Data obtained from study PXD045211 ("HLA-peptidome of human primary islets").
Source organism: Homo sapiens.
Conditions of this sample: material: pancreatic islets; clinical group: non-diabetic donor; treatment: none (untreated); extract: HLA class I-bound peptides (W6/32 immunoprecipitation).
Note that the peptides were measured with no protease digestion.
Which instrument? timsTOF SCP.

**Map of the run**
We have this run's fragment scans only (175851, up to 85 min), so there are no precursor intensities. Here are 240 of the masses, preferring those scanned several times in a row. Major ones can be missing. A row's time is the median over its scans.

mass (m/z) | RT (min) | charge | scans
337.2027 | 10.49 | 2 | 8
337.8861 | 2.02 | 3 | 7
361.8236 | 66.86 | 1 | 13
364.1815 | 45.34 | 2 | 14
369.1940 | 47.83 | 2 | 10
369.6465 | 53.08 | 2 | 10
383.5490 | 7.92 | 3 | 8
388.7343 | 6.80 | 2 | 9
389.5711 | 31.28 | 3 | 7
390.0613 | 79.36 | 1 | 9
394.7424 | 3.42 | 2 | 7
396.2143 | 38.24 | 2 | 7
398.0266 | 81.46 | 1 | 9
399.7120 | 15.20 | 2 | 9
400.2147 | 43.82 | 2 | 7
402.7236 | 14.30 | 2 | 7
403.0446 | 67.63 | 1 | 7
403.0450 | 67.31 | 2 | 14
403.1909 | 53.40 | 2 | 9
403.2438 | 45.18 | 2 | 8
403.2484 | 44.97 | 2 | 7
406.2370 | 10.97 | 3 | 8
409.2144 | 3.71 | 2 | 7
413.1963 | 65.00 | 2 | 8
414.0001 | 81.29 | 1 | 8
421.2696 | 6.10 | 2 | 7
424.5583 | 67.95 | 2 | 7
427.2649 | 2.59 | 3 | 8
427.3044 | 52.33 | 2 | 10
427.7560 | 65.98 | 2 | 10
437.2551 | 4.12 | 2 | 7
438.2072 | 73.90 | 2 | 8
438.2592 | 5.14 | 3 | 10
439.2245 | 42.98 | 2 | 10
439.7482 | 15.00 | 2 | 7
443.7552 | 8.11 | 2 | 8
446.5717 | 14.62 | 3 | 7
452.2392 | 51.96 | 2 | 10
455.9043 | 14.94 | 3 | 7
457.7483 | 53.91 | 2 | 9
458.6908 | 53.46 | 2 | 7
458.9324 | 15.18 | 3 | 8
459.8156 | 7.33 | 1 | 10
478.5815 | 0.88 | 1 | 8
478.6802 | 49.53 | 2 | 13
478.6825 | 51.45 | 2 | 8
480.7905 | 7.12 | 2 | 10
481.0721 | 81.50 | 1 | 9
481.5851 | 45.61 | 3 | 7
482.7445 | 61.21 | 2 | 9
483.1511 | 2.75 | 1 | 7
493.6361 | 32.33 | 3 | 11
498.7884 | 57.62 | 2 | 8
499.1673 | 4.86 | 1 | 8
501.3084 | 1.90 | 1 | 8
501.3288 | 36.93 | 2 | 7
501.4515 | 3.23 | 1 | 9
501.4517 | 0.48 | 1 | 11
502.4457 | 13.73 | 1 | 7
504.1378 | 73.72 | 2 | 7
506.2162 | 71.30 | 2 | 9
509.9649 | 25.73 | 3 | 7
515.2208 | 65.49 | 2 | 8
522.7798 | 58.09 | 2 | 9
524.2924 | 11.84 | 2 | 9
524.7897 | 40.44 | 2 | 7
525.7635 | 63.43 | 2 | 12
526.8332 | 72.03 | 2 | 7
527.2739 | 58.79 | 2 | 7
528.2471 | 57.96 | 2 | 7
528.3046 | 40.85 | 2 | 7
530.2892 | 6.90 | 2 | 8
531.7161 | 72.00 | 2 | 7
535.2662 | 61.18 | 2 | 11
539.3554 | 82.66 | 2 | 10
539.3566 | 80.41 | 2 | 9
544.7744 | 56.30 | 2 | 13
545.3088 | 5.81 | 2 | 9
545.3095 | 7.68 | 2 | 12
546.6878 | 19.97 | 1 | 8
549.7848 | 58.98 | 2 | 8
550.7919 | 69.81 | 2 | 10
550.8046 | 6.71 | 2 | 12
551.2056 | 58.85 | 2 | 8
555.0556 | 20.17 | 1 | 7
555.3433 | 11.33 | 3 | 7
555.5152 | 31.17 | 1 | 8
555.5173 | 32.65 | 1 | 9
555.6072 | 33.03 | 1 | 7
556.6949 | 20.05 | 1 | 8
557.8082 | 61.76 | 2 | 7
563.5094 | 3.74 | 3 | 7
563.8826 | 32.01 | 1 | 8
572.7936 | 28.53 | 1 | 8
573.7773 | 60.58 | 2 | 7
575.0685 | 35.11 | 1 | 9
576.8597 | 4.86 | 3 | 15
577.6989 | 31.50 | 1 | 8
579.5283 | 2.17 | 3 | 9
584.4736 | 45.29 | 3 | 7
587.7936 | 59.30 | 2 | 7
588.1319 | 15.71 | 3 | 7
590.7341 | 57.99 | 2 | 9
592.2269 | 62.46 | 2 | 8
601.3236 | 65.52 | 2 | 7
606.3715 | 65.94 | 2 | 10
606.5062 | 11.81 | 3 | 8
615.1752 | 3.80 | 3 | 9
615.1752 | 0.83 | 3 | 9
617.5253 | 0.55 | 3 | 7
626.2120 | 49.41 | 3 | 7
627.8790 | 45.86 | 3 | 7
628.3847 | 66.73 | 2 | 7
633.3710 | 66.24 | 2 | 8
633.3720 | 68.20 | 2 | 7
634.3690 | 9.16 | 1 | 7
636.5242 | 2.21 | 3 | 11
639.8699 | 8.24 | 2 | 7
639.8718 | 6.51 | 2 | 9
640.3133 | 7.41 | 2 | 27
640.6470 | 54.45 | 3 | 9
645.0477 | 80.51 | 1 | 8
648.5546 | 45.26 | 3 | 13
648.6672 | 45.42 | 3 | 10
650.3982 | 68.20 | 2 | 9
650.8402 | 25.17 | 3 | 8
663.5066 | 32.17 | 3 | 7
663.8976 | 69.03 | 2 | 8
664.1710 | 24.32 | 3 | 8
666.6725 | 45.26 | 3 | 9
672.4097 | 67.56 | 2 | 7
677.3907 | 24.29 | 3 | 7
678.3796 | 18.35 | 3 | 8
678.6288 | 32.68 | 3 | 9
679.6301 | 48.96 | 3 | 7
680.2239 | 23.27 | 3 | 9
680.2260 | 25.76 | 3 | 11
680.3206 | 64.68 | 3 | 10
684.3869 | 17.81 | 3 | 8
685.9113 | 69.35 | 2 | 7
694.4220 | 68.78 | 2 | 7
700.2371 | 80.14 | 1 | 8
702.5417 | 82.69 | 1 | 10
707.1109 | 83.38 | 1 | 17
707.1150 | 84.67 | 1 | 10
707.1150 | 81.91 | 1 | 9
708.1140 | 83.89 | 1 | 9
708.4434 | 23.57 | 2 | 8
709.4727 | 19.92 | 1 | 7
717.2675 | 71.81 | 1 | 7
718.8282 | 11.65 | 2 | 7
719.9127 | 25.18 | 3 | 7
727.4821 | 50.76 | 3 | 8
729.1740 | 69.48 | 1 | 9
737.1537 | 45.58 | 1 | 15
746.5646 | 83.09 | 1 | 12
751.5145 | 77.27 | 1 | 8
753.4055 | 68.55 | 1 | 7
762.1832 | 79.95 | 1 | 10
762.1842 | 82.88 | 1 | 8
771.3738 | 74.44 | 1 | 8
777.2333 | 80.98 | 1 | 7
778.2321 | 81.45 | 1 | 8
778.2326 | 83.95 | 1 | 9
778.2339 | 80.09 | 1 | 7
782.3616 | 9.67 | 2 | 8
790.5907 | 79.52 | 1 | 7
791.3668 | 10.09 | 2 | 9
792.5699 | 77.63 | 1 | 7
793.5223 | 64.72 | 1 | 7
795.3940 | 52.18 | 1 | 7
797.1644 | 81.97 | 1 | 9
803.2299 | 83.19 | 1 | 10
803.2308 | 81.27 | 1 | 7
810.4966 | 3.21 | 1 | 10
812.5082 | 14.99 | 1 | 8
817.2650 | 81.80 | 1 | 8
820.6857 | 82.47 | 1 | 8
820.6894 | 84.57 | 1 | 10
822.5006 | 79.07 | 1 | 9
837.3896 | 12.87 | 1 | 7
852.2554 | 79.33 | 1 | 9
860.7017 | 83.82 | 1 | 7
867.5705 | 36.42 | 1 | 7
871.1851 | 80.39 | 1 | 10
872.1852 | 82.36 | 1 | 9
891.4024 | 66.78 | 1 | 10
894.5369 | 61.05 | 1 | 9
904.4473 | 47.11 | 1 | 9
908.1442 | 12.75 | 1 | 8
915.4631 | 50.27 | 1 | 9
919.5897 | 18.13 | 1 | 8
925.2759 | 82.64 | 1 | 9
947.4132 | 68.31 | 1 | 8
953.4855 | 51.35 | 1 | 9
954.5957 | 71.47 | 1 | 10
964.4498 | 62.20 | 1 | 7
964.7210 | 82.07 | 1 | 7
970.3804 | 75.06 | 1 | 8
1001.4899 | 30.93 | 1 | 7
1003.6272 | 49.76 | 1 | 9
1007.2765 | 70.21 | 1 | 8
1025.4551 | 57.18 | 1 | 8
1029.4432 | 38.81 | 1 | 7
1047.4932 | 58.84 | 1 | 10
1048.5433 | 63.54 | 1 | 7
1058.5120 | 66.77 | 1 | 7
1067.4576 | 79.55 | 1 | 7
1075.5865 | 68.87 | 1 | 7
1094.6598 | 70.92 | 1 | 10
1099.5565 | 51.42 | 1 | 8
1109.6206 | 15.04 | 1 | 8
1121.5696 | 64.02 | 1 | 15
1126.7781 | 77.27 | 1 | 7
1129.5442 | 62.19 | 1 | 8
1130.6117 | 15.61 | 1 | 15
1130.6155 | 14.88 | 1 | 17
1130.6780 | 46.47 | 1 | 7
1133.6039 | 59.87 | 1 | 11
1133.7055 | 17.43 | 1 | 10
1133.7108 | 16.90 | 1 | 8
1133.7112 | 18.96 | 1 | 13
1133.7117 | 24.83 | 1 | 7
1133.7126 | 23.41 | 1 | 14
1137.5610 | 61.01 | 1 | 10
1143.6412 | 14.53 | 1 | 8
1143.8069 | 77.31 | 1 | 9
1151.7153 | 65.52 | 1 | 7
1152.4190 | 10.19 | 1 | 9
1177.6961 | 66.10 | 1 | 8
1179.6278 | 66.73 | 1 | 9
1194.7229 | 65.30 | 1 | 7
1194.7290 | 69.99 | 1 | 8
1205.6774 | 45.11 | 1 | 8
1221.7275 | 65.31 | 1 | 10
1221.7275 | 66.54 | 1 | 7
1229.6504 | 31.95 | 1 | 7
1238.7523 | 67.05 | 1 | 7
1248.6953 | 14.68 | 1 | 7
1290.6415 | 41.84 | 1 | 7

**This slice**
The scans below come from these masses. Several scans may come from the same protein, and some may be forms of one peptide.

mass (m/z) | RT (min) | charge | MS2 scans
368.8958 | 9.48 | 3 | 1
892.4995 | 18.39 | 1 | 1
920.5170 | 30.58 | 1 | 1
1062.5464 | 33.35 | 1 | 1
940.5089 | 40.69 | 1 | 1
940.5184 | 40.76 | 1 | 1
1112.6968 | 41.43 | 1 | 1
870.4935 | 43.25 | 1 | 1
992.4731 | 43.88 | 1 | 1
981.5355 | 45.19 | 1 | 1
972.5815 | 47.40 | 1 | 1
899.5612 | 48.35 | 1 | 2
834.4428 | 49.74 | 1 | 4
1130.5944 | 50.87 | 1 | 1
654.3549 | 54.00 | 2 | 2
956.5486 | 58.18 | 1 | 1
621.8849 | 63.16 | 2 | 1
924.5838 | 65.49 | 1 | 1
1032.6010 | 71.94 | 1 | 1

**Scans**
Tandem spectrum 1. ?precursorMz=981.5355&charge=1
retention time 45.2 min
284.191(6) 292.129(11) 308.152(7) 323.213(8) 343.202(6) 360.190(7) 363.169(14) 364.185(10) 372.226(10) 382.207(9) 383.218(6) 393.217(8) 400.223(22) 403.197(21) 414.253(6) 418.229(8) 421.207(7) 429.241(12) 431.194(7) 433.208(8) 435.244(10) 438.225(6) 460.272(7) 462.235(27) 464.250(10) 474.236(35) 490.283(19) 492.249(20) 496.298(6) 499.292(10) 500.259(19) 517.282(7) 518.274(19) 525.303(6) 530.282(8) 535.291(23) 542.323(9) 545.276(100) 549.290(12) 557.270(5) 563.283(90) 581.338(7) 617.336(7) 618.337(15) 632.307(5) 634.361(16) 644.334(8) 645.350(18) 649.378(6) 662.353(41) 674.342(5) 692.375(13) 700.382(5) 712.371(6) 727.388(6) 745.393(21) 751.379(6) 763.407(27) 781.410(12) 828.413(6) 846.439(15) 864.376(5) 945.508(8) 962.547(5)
Sequence: SLYGAAVTTV
Confidence in the match: 99%
Assignments:
- 490.283: y5
- 618.337: y7
- 781.410: y8
- 364.185: b3
- 421.207: b4
- 492.249: b5
- 563.283: b6
- 662.353: b7
- 763.407: b8
- 474.236: b5-H2O
- 545.276: b6-H2O
- 644.334: b7-H2O
- 745.393: b8-H2O
- 846.439: b9-H2O
- 393.217: a4
- 464.250: a5
- 535.291: a6
- 634.361: a7
- 292.129: int YGA
- 343.202: int AAVT
- 363.169: int YGAA

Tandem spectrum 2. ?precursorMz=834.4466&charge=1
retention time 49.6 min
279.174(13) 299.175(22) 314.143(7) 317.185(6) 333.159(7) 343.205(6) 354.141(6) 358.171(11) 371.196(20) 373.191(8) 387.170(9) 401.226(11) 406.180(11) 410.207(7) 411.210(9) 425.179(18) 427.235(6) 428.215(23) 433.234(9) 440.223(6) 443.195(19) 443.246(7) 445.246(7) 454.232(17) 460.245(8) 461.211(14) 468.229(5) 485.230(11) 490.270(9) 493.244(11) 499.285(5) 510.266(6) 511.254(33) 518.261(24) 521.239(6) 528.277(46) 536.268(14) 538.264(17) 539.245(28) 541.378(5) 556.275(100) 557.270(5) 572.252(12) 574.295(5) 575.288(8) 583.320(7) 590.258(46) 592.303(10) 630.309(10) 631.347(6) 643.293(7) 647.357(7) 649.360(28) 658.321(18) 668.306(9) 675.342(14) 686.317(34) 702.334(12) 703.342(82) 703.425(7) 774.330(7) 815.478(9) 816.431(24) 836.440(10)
Sequence: GQIEGAFI
Confidence in the match: 90%
Other possibilities: QGLEQFI [5%]
Assignments for the leading candidate:
- 279.174: y2
- 536.268: y5
- 649.360: y6
- 299.175: b3
- 428.215: b4
- 485.230: b5
- 556.275: b6
- 703.342: b7
- 518.261: y5-H2O
- 631.347: y6-H2O
- 410.207: b4-H2O
- 538.264: b6-H2O
- 539.245: b6-NH3
- 686.317: b7-NH3
- 528.277: a6
- 675.342: a7
- 816.431: parent-H2O
- 371.196: int QIE
- 557.270: b6 isotope

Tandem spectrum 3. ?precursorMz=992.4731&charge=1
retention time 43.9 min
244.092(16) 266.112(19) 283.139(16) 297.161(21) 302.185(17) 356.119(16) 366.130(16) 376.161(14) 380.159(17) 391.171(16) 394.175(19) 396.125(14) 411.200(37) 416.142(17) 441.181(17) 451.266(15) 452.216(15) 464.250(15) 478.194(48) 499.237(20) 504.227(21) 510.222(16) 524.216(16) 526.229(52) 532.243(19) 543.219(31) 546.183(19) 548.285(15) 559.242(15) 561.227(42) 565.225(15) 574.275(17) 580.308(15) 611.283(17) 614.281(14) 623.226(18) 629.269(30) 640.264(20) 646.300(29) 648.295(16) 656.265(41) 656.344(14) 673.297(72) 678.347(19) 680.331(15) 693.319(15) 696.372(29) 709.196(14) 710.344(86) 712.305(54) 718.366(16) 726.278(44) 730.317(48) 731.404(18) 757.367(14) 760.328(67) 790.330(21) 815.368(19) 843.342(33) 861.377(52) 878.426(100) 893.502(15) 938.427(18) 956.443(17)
Sequence: NPAQDFSTL
Confidence in the match: 99%
Assignments:
- 710.344: y6
- 878.426: y8
- 283.139: b3
- 411.200: b4
- 526.229: b5
- 673.297: b6
- 760.328: b7
- 861.377: b8
- 693.319: y6-NH3
- 394.175: b4-NH3
- 656.265: b6-NH3
- 297.161: int PAQ
- 478.194: int QDFS

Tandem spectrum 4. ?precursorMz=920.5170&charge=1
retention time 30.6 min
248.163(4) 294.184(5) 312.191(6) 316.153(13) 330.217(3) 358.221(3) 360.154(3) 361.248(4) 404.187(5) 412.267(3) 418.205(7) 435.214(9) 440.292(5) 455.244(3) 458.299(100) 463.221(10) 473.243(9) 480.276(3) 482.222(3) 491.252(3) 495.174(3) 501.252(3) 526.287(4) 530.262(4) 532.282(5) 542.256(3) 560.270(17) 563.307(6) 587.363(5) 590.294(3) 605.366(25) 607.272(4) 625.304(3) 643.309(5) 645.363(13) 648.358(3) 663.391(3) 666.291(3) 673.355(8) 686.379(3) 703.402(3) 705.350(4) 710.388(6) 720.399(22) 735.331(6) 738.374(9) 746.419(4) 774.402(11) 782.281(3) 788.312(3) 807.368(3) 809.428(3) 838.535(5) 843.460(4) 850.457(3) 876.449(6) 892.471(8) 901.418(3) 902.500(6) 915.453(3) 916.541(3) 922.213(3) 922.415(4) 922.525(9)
Sequence: SIDFPLTK
Confidence in the match: 98%
Assignments:
- 248.163: y2
- 361.248: y3
- 458.299: y4
- 605.366: y5
- 720.399: y6
- 316.153: b3
- 463.221: b4
- 560.270: b5
- 673.355: b6
- 774.402: b7
- 440.292: y4-H2O
- 587.363: y5-H2O
- 542.256: b5-H2O
- 532.282: a5
- 645.363: a6
- 746.419: a7
- 902.500: parent-H2O
- 294.184: int PLT-H2O
- 312.191: int PLT
- 360.154: int DFP
- 473.243: int IDFP

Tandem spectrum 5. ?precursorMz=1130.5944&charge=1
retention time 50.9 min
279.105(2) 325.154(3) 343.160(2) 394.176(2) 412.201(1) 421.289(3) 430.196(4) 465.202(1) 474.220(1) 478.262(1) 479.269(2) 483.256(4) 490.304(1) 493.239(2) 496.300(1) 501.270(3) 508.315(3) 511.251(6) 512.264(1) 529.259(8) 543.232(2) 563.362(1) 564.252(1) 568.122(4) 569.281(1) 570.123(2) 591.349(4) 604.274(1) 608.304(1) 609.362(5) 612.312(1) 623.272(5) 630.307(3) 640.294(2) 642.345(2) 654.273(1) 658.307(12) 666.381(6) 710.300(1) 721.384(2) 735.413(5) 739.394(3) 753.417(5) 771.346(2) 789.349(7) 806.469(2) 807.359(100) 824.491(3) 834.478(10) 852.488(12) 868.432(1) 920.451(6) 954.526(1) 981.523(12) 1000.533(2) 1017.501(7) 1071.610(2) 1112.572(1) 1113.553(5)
Sequence: IPIPSTGSVEM
Confidence in the match: 99%
Assignments:
- 279.105: y2
- 465.202: y4
- 623.272: y6
- 710.300: y7
- 807.359: y8
- 920.451: y9
- 1017.501: y10
- 421.289: b4
- 508.315: b5
- 609.362: b6
- 666.381: b7
- 753.417: b8
- 852.488: b9
- 981.523: b10
- 789.349: y8-H2O
- 490.304: b5-H2O
- 591.349: b6-H2O
- 735.413: b8-H2O
- 834.478: b9-H2O
- 824.491: a9
- 1112.572: parent-H2O
- 1113.553: parent-NH3
- 343.160: int PSTG
- 430.196: int PSTGS
- 529.259: int PSTGSV

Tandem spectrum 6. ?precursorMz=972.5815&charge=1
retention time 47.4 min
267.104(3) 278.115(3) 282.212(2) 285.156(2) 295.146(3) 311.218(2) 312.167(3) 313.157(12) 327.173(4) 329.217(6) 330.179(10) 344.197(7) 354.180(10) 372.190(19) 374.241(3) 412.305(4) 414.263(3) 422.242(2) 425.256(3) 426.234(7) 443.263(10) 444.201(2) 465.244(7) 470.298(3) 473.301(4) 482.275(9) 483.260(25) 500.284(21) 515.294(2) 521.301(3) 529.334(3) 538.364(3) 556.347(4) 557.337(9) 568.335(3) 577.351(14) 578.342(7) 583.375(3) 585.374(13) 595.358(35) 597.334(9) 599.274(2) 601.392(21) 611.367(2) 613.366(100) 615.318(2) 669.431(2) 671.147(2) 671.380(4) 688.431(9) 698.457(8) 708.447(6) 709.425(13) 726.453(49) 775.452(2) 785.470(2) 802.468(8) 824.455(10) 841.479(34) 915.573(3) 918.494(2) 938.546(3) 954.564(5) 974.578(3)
Sequence: GLNSKLLDI
Confidence in the match: 99%
Assignments:
- 473.301: y4
- 601.392: y5
- 688.431: y6
- 802.468: y7
- 285.156: b3
- 372.190: b4
- 500.284: b5
- 613.366: b6
- 726.453: b7
- 841.479: b8
- 583.375: y5-H2O
- 354.180: b4-H2O
- 482.275: b5-H2O
- 483.260: b5-NH3
- 595.358: b6-H2O
- 708.447: b7-H2O
- 709.425: b7-NH3
- 824.455: b8-NH3
- 344.197: a4
- 585.374: a6
- 698.457: a7
- 954.564: parent-H2O
- 312.167: int NSK-H2O
- 329.217: int SKL
- 330.179: int NSK
- 443.263: int LNSK
- 470.298: int KLLD

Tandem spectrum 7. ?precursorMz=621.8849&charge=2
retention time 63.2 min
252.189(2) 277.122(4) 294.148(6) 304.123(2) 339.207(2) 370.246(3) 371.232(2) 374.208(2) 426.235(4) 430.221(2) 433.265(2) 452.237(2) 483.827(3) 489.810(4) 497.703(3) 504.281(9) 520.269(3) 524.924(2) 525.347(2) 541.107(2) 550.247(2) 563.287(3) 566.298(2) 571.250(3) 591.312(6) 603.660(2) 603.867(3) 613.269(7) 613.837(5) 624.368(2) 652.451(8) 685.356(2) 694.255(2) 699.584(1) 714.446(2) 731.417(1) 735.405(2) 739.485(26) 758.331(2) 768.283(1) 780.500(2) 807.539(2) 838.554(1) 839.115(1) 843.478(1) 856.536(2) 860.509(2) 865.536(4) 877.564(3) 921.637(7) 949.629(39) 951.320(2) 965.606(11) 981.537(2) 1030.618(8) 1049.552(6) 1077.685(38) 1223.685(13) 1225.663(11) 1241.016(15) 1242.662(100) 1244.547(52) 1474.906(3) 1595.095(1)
Sequence: VIGLRISPLQF
Confidence in the match: 99%
Assignments:
- 294.148: y2
- 504.281: y4
- 591.312: y5
- 860.509: y7
- 1030.618: y9
- 652.451: b6
- 739.485: b7
- 370.246: b7++
- 949.629: b9
- 1077.685: b10
- 277.122: y2-NH3
- 843.478: y7-NH3
- 921.637: a9
- 339.207: int PLQ
- 426.235: int SPLQ

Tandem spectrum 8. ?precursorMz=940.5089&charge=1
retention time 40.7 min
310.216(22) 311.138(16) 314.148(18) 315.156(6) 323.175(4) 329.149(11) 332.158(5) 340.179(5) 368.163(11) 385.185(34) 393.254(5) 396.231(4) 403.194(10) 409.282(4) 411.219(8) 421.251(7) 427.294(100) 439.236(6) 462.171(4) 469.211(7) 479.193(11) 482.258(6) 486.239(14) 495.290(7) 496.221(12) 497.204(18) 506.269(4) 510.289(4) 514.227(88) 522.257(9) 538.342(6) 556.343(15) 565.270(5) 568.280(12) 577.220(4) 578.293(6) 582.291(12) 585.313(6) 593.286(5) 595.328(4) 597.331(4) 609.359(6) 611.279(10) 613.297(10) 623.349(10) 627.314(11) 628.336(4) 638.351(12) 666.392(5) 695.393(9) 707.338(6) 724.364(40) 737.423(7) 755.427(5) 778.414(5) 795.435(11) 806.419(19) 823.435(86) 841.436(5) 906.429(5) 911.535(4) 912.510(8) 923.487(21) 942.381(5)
Sequence: GQQAEPLVV
Confidence in the match: 99%
Assignments:
- 427.294: y4
- 556.343: y5
- 755.427: y7
- 314.148: b3
- 385.185: b4
- 514.227: b5
- 611.279: b6
- 724.364: b7
- 823.435: b8
- 409.282: y4-H2O
- 609.359: y6-H2O
- 737.423: y7-H2O
- 368.163: b4-NH3
- 496.221: b5-H2O
- 497.204: b5-NH3
- 707.338: b7-NH3
- 806.419: b8-NH3
- 486.239: a5
- 795.435: a8
- 923.487: parent-NH3
- 310.216: int PLV
- 311.138: int QAE-H2O
- 329.149: int QAE
- 411.219: int AEPL
- 315.156: b3 isotope

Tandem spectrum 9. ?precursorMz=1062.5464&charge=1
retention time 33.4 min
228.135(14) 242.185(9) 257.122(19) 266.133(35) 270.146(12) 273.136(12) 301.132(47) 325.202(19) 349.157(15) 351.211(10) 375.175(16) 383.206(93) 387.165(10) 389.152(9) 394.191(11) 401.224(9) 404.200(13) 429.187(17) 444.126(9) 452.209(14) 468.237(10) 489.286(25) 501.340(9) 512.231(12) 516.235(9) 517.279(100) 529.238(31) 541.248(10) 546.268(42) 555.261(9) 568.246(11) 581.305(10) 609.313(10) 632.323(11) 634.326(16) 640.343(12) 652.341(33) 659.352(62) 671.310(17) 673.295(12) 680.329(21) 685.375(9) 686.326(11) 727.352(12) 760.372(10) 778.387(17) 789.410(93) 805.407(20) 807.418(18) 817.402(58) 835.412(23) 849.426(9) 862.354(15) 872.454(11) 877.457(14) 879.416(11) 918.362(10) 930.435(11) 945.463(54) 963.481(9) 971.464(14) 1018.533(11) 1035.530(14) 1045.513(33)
Sequence: GQAFLYHQV
Confidence in the match: 99%
Assignments:
- 383.206: y3
- 546.268: y4
- 659.352: y5
- 877.457: y7
- 257.122: b3
- 404.200: b4
- 517.279: b5
- 817.402: b7
- 945.463: b8
- 228.135: y2-H2O
- 529.238: y4-NH3
- 387.165: b4-NH3
- 489.286: a5
- 789.410: a7
- 1045.513: parent-NH3
- 273.136: int YH-CO
- 301.132: int YH
- 429.187: int YHQ

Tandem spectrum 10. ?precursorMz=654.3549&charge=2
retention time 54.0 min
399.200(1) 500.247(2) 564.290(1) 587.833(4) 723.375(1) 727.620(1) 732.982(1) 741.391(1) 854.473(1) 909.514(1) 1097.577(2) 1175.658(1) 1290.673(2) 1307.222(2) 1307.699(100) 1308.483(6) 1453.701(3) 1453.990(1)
Sequence: PLDQLQITHKD
Confidence in the match: 90%
Assignments:
- 399.200: y3
- 500.247: y4
- 741.391: y6
- 854.473: y7
- 909.514: b8
- 587.833: b10++
- 723.375: y6-H2O
- 1307.699: parent

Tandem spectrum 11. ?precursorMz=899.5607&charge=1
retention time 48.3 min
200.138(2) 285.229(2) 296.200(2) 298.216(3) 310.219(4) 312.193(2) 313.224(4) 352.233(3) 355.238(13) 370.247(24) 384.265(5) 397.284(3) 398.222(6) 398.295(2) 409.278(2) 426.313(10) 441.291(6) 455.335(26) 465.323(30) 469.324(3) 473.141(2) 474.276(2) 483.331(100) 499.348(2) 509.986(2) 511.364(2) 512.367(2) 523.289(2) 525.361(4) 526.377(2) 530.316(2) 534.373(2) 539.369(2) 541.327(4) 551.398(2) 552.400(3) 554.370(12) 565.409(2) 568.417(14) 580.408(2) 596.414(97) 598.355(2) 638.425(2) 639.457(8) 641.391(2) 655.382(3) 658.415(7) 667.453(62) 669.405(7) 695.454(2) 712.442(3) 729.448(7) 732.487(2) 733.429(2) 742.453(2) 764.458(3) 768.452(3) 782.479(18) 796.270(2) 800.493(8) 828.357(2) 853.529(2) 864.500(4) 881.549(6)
Sequence: GLAKLIADV
Confidence in the match: 99%
Assignments:
- 530.316: y5
- 658.415: y6
- 729.448: y7
- 370.247: b4
- 483.331: b5
- 596.414: b6
- 667.453: b7
- 782.479: b8
- 641.391: y6-NH3
- 352.233: b4-H2O
- 465.323: b5-H2O
- 455.335: a5
- 568.417: a6
- 639.457: a7
- 881.549: parent-H2O
- 200.138: int AK
- 298.216: int LIA
- 313.224: int LAK
- 426.313: int LAKL

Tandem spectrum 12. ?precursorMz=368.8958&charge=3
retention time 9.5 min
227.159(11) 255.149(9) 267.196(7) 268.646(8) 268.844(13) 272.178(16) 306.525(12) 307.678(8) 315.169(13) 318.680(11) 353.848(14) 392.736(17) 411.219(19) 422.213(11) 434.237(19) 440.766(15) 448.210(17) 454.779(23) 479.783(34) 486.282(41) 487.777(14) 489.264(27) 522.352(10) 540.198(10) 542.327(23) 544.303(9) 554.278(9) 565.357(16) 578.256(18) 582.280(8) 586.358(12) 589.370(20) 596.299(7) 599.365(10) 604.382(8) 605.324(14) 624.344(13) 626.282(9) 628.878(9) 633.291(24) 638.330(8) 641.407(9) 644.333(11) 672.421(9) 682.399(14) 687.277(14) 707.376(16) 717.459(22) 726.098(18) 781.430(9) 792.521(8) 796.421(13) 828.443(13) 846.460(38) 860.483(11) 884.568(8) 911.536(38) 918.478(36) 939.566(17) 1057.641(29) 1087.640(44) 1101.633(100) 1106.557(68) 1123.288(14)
Sequence: unknown

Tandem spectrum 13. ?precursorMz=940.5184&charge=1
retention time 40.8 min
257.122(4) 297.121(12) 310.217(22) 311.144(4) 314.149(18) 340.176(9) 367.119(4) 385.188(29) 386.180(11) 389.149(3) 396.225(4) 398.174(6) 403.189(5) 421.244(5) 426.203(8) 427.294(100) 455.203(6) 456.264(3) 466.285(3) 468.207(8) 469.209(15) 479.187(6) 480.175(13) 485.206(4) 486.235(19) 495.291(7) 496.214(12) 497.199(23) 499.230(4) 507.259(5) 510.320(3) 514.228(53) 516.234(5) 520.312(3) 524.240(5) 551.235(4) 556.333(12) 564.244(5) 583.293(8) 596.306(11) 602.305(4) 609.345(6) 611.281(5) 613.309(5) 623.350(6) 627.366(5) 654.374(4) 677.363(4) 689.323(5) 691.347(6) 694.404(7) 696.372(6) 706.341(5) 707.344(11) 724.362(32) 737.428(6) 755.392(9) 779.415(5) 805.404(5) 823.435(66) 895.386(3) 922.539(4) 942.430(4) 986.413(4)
The same precursor as scan 8 and at about the same time. Recurring here: that scan's b3, b4, b5, b6, b7, b8, y4 and y5.
Sequence: GQQAEPLVV
Confidence in the match: 99%
Assignments:
- 427.294: y4
- 556.333: y5
- 627.366: y6
- 314.149: b3
- 385.188: b4
- 514.228: b5
- 611.281: b6
- 724.362: b7
- 823.435: b8
- 609.345: y6-H2O
- 737.428: y7-H2O
- 496.214: b5-H2O
- 497.199: b5-NH3
- 706.341: b7-H2O
- 707.344: b7-NH3
- 805.404: b8-H2O
- 486.235: a5
- 583.293: a6
- 696.372: a7
- 257.122: int QQ
- 310.217: int PLV
- 426.203: int QAEP

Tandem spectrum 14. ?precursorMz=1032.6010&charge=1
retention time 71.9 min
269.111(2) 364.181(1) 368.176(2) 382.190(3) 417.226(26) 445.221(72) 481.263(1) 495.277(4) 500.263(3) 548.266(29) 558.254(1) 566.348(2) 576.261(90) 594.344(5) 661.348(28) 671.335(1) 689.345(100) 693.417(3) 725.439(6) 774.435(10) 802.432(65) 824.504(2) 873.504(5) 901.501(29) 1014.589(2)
Sequence: [Gln->pyro-Glu]-QPVHMILVL
Confidence in the match: 99%
Assignments:
- 725.439: y6
- 824.504: y7
- 445.221: b4
- 576.261: b5
- 689.345: b6
- 802.432: b7
- 901.501: b8
- 558.254: b5-H2O
- 671.335: b6-H2O
- 417.226: a4
- 548.266: a5
- 661.348: a6
- 774.435: a7
- 873.504: a8
- 1014.589: parent-H2O
- 269.111: int HM
- 368.176: int VHM
- 382.190: int HMI
- 481.263: int VHMI
- 495.277: int HMIL

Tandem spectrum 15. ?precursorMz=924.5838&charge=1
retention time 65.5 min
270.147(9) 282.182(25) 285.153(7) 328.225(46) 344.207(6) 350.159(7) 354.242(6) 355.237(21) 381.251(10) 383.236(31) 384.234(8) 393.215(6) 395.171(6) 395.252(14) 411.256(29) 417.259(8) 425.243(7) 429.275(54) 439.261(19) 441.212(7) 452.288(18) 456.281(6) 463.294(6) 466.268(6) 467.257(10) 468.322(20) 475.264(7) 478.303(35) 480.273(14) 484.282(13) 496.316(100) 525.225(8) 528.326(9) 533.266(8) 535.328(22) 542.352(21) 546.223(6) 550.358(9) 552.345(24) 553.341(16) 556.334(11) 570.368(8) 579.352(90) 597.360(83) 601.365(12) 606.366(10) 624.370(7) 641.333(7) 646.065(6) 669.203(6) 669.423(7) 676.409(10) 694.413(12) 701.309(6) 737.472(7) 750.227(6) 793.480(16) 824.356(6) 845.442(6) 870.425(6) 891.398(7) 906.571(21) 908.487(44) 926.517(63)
Sequence: TPALLTPVL
Confidence in the match: 99%
Assignments:
- 328.225: y3
- 429.275: y4
- 542.352: y5
- 270.147: b3
- 383.236: b4
- 496.316: b5
- 597.360: b6
- 694.413: b7
- 793.480: b8
- 411.256: y4-H2O
- 478.303: b5-H2O
- 579.352: b6-H2O
- 676.409: b7-H2O
- 355.237: a4
- 468.322: a5
- 906.571: parent-H2O
- 282.182: int PAL
- 384.234: b4 isotope

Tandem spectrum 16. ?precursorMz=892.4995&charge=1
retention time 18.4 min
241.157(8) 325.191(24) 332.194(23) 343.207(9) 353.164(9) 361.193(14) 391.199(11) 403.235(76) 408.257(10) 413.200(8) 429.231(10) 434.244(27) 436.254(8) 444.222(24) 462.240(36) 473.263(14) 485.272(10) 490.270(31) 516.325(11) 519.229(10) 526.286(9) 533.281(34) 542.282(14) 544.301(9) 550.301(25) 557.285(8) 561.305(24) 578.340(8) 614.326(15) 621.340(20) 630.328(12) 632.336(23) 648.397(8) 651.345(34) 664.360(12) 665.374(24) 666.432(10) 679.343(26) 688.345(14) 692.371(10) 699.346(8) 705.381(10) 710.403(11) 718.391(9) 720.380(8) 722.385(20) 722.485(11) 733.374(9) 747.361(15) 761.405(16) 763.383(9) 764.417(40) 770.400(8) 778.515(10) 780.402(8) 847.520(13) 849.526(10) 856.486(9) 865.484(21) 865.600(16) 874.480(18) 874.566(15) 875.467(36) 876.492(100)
Sequence: AVTAFAANK
Confidence in the match: 99%
Assignments:
- 332.194: y3
- 403.235: y4
- 550.301: y5
- 621.340: y6
- 722.385: y7
- 490.270: b5
- 561.305: b6
- 632.336: b7
- 533.281: y5-NH3
- 325.191: b4-H2O
- 614.326: b7-H2O
- 874.480: parent-H2O
- 875.467: parent-NH3
- 361.193: int AFAA
- 391.199: int TAFA

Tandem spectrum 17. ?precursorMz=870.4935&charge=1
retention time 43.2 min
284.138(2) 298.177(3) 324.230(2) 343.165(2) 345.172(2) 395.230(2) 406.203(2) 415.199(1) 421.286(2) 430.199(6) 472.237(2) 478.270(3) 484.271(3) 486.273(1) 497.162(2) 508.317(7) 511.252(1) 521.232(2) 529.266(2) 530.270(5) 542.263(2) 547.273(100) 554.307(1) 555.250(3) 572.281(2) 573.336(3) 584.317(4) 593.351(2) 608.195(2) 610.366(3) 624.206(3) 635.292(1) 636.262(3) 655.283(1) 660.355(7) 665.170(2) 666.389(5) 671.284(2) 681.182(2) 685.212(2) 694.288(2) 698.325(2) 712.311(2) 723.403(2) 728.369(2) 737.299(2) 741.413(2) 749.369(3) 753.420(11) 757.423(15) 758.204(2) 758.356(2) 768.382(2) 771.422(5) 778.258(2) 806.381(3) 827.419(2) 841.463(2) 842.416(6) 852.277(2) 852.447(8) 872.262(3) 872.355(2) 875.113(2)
Against scan 5, this peptide measures about 260.10 Da lighter. Shared peaks include scan 5's b4, b5, b7 and b8. Moved by the same mass: that scan's y9 to 660.355 (y7 here).
Sequence: IPIPSTGSV
Confidence in the match: 99%
Assignments:
- 547.273: y6
- 660.355: y7
- 757.423: y8
- 324.230: b3
- 421.286: b4
- 508.317: b5
- 666.389: b7
- 753.420: b8
- 345.172: y4-H2O
- 529.266: y6-H2O
- 298.177: int IPS
- 343.165: int PSTG
- 395.230: int PIPS
- 430.199: int PSTGS

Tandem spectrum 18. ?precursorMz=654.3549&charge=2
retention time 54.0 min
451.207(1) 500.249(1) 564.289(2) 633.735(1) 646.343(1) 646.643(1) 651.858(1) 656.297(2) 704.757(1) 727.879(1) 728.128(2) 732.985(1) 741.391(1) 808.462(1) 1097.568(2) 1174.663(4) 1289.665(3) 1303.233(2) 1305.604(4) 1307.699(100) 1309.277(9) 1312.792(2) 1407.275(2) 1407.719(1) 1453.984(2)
Sequence: PLDQLQITHKD
Confidence in the match: 90%
Assignments:
- 500.249: y4
- 741.391: y6
- 1097.568: y9
- 808.462: b7
- 1174.663: b10
- 1307.699: parent

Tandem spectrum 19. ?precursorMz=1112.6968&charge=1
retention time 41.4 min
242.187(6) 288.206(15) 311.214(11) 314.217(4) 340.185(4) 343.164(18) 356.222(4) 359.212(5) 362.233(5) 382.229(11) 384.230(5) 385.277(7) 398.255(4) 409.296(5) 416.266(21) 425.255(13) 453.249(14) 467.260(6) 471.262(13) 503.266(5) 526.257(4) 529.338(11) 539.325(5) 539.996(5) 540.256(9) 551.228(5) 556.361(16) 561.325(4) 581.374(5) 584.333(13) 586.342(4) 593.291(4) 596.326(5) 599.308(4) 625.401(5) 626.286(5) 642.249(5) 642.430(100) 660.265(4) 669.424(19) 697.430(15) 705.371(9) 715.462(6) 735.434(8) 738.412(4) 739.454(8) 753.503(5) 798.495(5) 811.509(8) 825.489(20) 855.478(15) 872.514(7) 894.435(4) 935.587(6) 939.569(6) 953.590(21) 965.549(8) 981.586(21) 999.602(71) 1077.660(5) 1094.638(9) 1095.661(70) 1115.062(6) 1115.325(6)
Sequence: KLNDLIQRL
Confidence in the match: 60%
Other possibilities: PPYLILQRL [35%]
Assignments for the leading candidate:
- 288.206: y2
- 416.266: y3
- 529.338: y4
- 642.430: y5
- 242.187: b2
- 356.222: b3
- 471.262: b4
- 584.333: b5
- 697.430: b6
- 825.489: b7
- 981.586: b8
- 398.255: y3-H2O
- 625.401: y5-NH3
- 739.454: y6-H2O
- 453.249: b4-H2O
- 669.424: a6
- 953.590: a8
- 1094.638: parent-H2O
- 1095.661: parent-NH3
- 343.164: int LND

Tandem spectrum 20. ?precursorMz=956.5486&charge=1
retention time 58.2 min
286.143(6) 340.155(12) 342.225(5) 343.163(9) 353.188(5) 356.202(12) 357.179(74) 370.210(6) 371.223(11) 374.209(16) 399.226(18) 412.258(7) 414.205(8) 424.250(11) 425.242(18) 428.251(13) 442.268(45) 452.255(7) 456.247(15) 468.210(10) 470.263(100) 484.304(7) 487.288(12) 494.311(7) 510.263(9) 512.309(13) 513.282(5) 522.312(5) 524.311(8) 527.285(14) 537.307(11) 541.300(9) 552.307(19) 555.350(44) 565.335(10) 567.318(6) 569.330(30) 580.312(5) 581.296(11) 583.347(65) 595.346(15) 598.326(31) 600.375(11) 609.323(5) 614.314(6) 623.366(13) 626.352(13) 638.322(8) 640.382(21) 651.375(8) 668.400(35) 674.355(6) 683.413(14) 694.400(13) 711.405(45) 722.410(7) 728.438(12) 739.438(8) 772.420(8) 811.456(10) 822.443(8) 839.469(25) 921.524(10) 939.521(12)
Sequence: ALDGLLQQV
Confidence in the match: 65%
Other possibilities: IENLGAIQV [20%]; AVDALLQGAV [10%]
Assignments for the leading candidate:
- 374.209: y3
- 487.288: y4
- 600.375: y5
- 772.420: y7
- 357.179: b4
- 470.263: b5
- 583.347: b6
- 711.405: b7
- 839.469: b8
- 452.255: b5-H2O
- 565.335: b6-H2O
- 822.443: b8-NH3
- 442.268: a5
- 555.350: a6
- 683.413: a7
- 939.521: parent-NH3
- 286.143: int LDG
- 370.210: int LQQ
- 399.226: int LDGL
- 412.258: int GLLQ

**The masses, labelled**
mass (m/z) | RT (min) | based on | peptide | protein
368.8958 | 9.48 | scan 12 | unknown | -
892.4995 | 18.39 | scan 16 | AVTAFAANK | AOX1
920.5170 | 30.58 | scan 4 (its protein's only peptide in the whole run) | SIDFPLTK | ZMPSTE24 (rests on one peptide)
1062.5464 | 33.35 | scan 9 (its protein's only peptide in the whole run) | GQAFLYHQV | PUS3 (rests on one peptide)
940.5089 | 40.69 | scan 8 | GQQAEPLVV | DAB2
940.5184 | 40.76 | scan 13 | GQQAEPLVV | DAB2
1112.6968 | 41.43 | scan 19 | KLNDLIQRL (uncertain) | COPA, if the peptide is right
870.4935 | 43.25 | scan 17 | IPIPSTGSV | SPINT1
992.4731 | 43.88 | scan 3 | NPAQDFSTL | MED1
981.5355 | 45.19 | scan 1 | SLYGAAVTTV | AOX1
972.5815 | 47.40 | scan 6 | GLNSKLLDI | PSMD7
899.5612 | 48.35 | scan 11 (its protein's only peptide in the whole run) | GLAKLIADV | FEN1 (rests on one peptide)
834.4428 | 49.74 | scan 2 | GQIEGAFI | AOX1
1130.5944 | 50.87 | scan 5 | IPIPSTGSVEM | SPINT1
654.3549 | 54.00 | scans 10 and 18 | PLDQLQITHKD | ASCC2
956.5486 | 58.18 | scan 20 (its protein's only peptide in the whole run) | ALDGLLQQV (uncertain) | ELL, if the peptide is right (rests on one peptide)
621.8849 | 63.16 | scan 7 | VIGLRISPLQF | COPA
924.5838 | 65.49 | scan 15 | TPALLTPVL | ARRDC4
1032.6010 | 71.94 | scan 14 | [Gln->pyro-Glu]-QPVHMILVL | COPA

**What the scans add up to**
- Scans 1, 2 and 16: 3 peptides of Aldehyde oxidase (AOX1, Q06278). These scans cover residues 80-89, 819-827 and 1202-1209 of its 1338 residues.
- Scans 5 and 17: 2 peptides of Kunitz-type protease inhibitor 1 (SPINT1, O43278). These scans cover residues 456-466 of its 529 residues.
- Scans 7 and 14: 2 peptides of Coatomer subunit alpha (COPA, P53621). These scans cover residues 1097-1105 and 1213-1223 of its 1224 residues. Scan 19 may belong here too.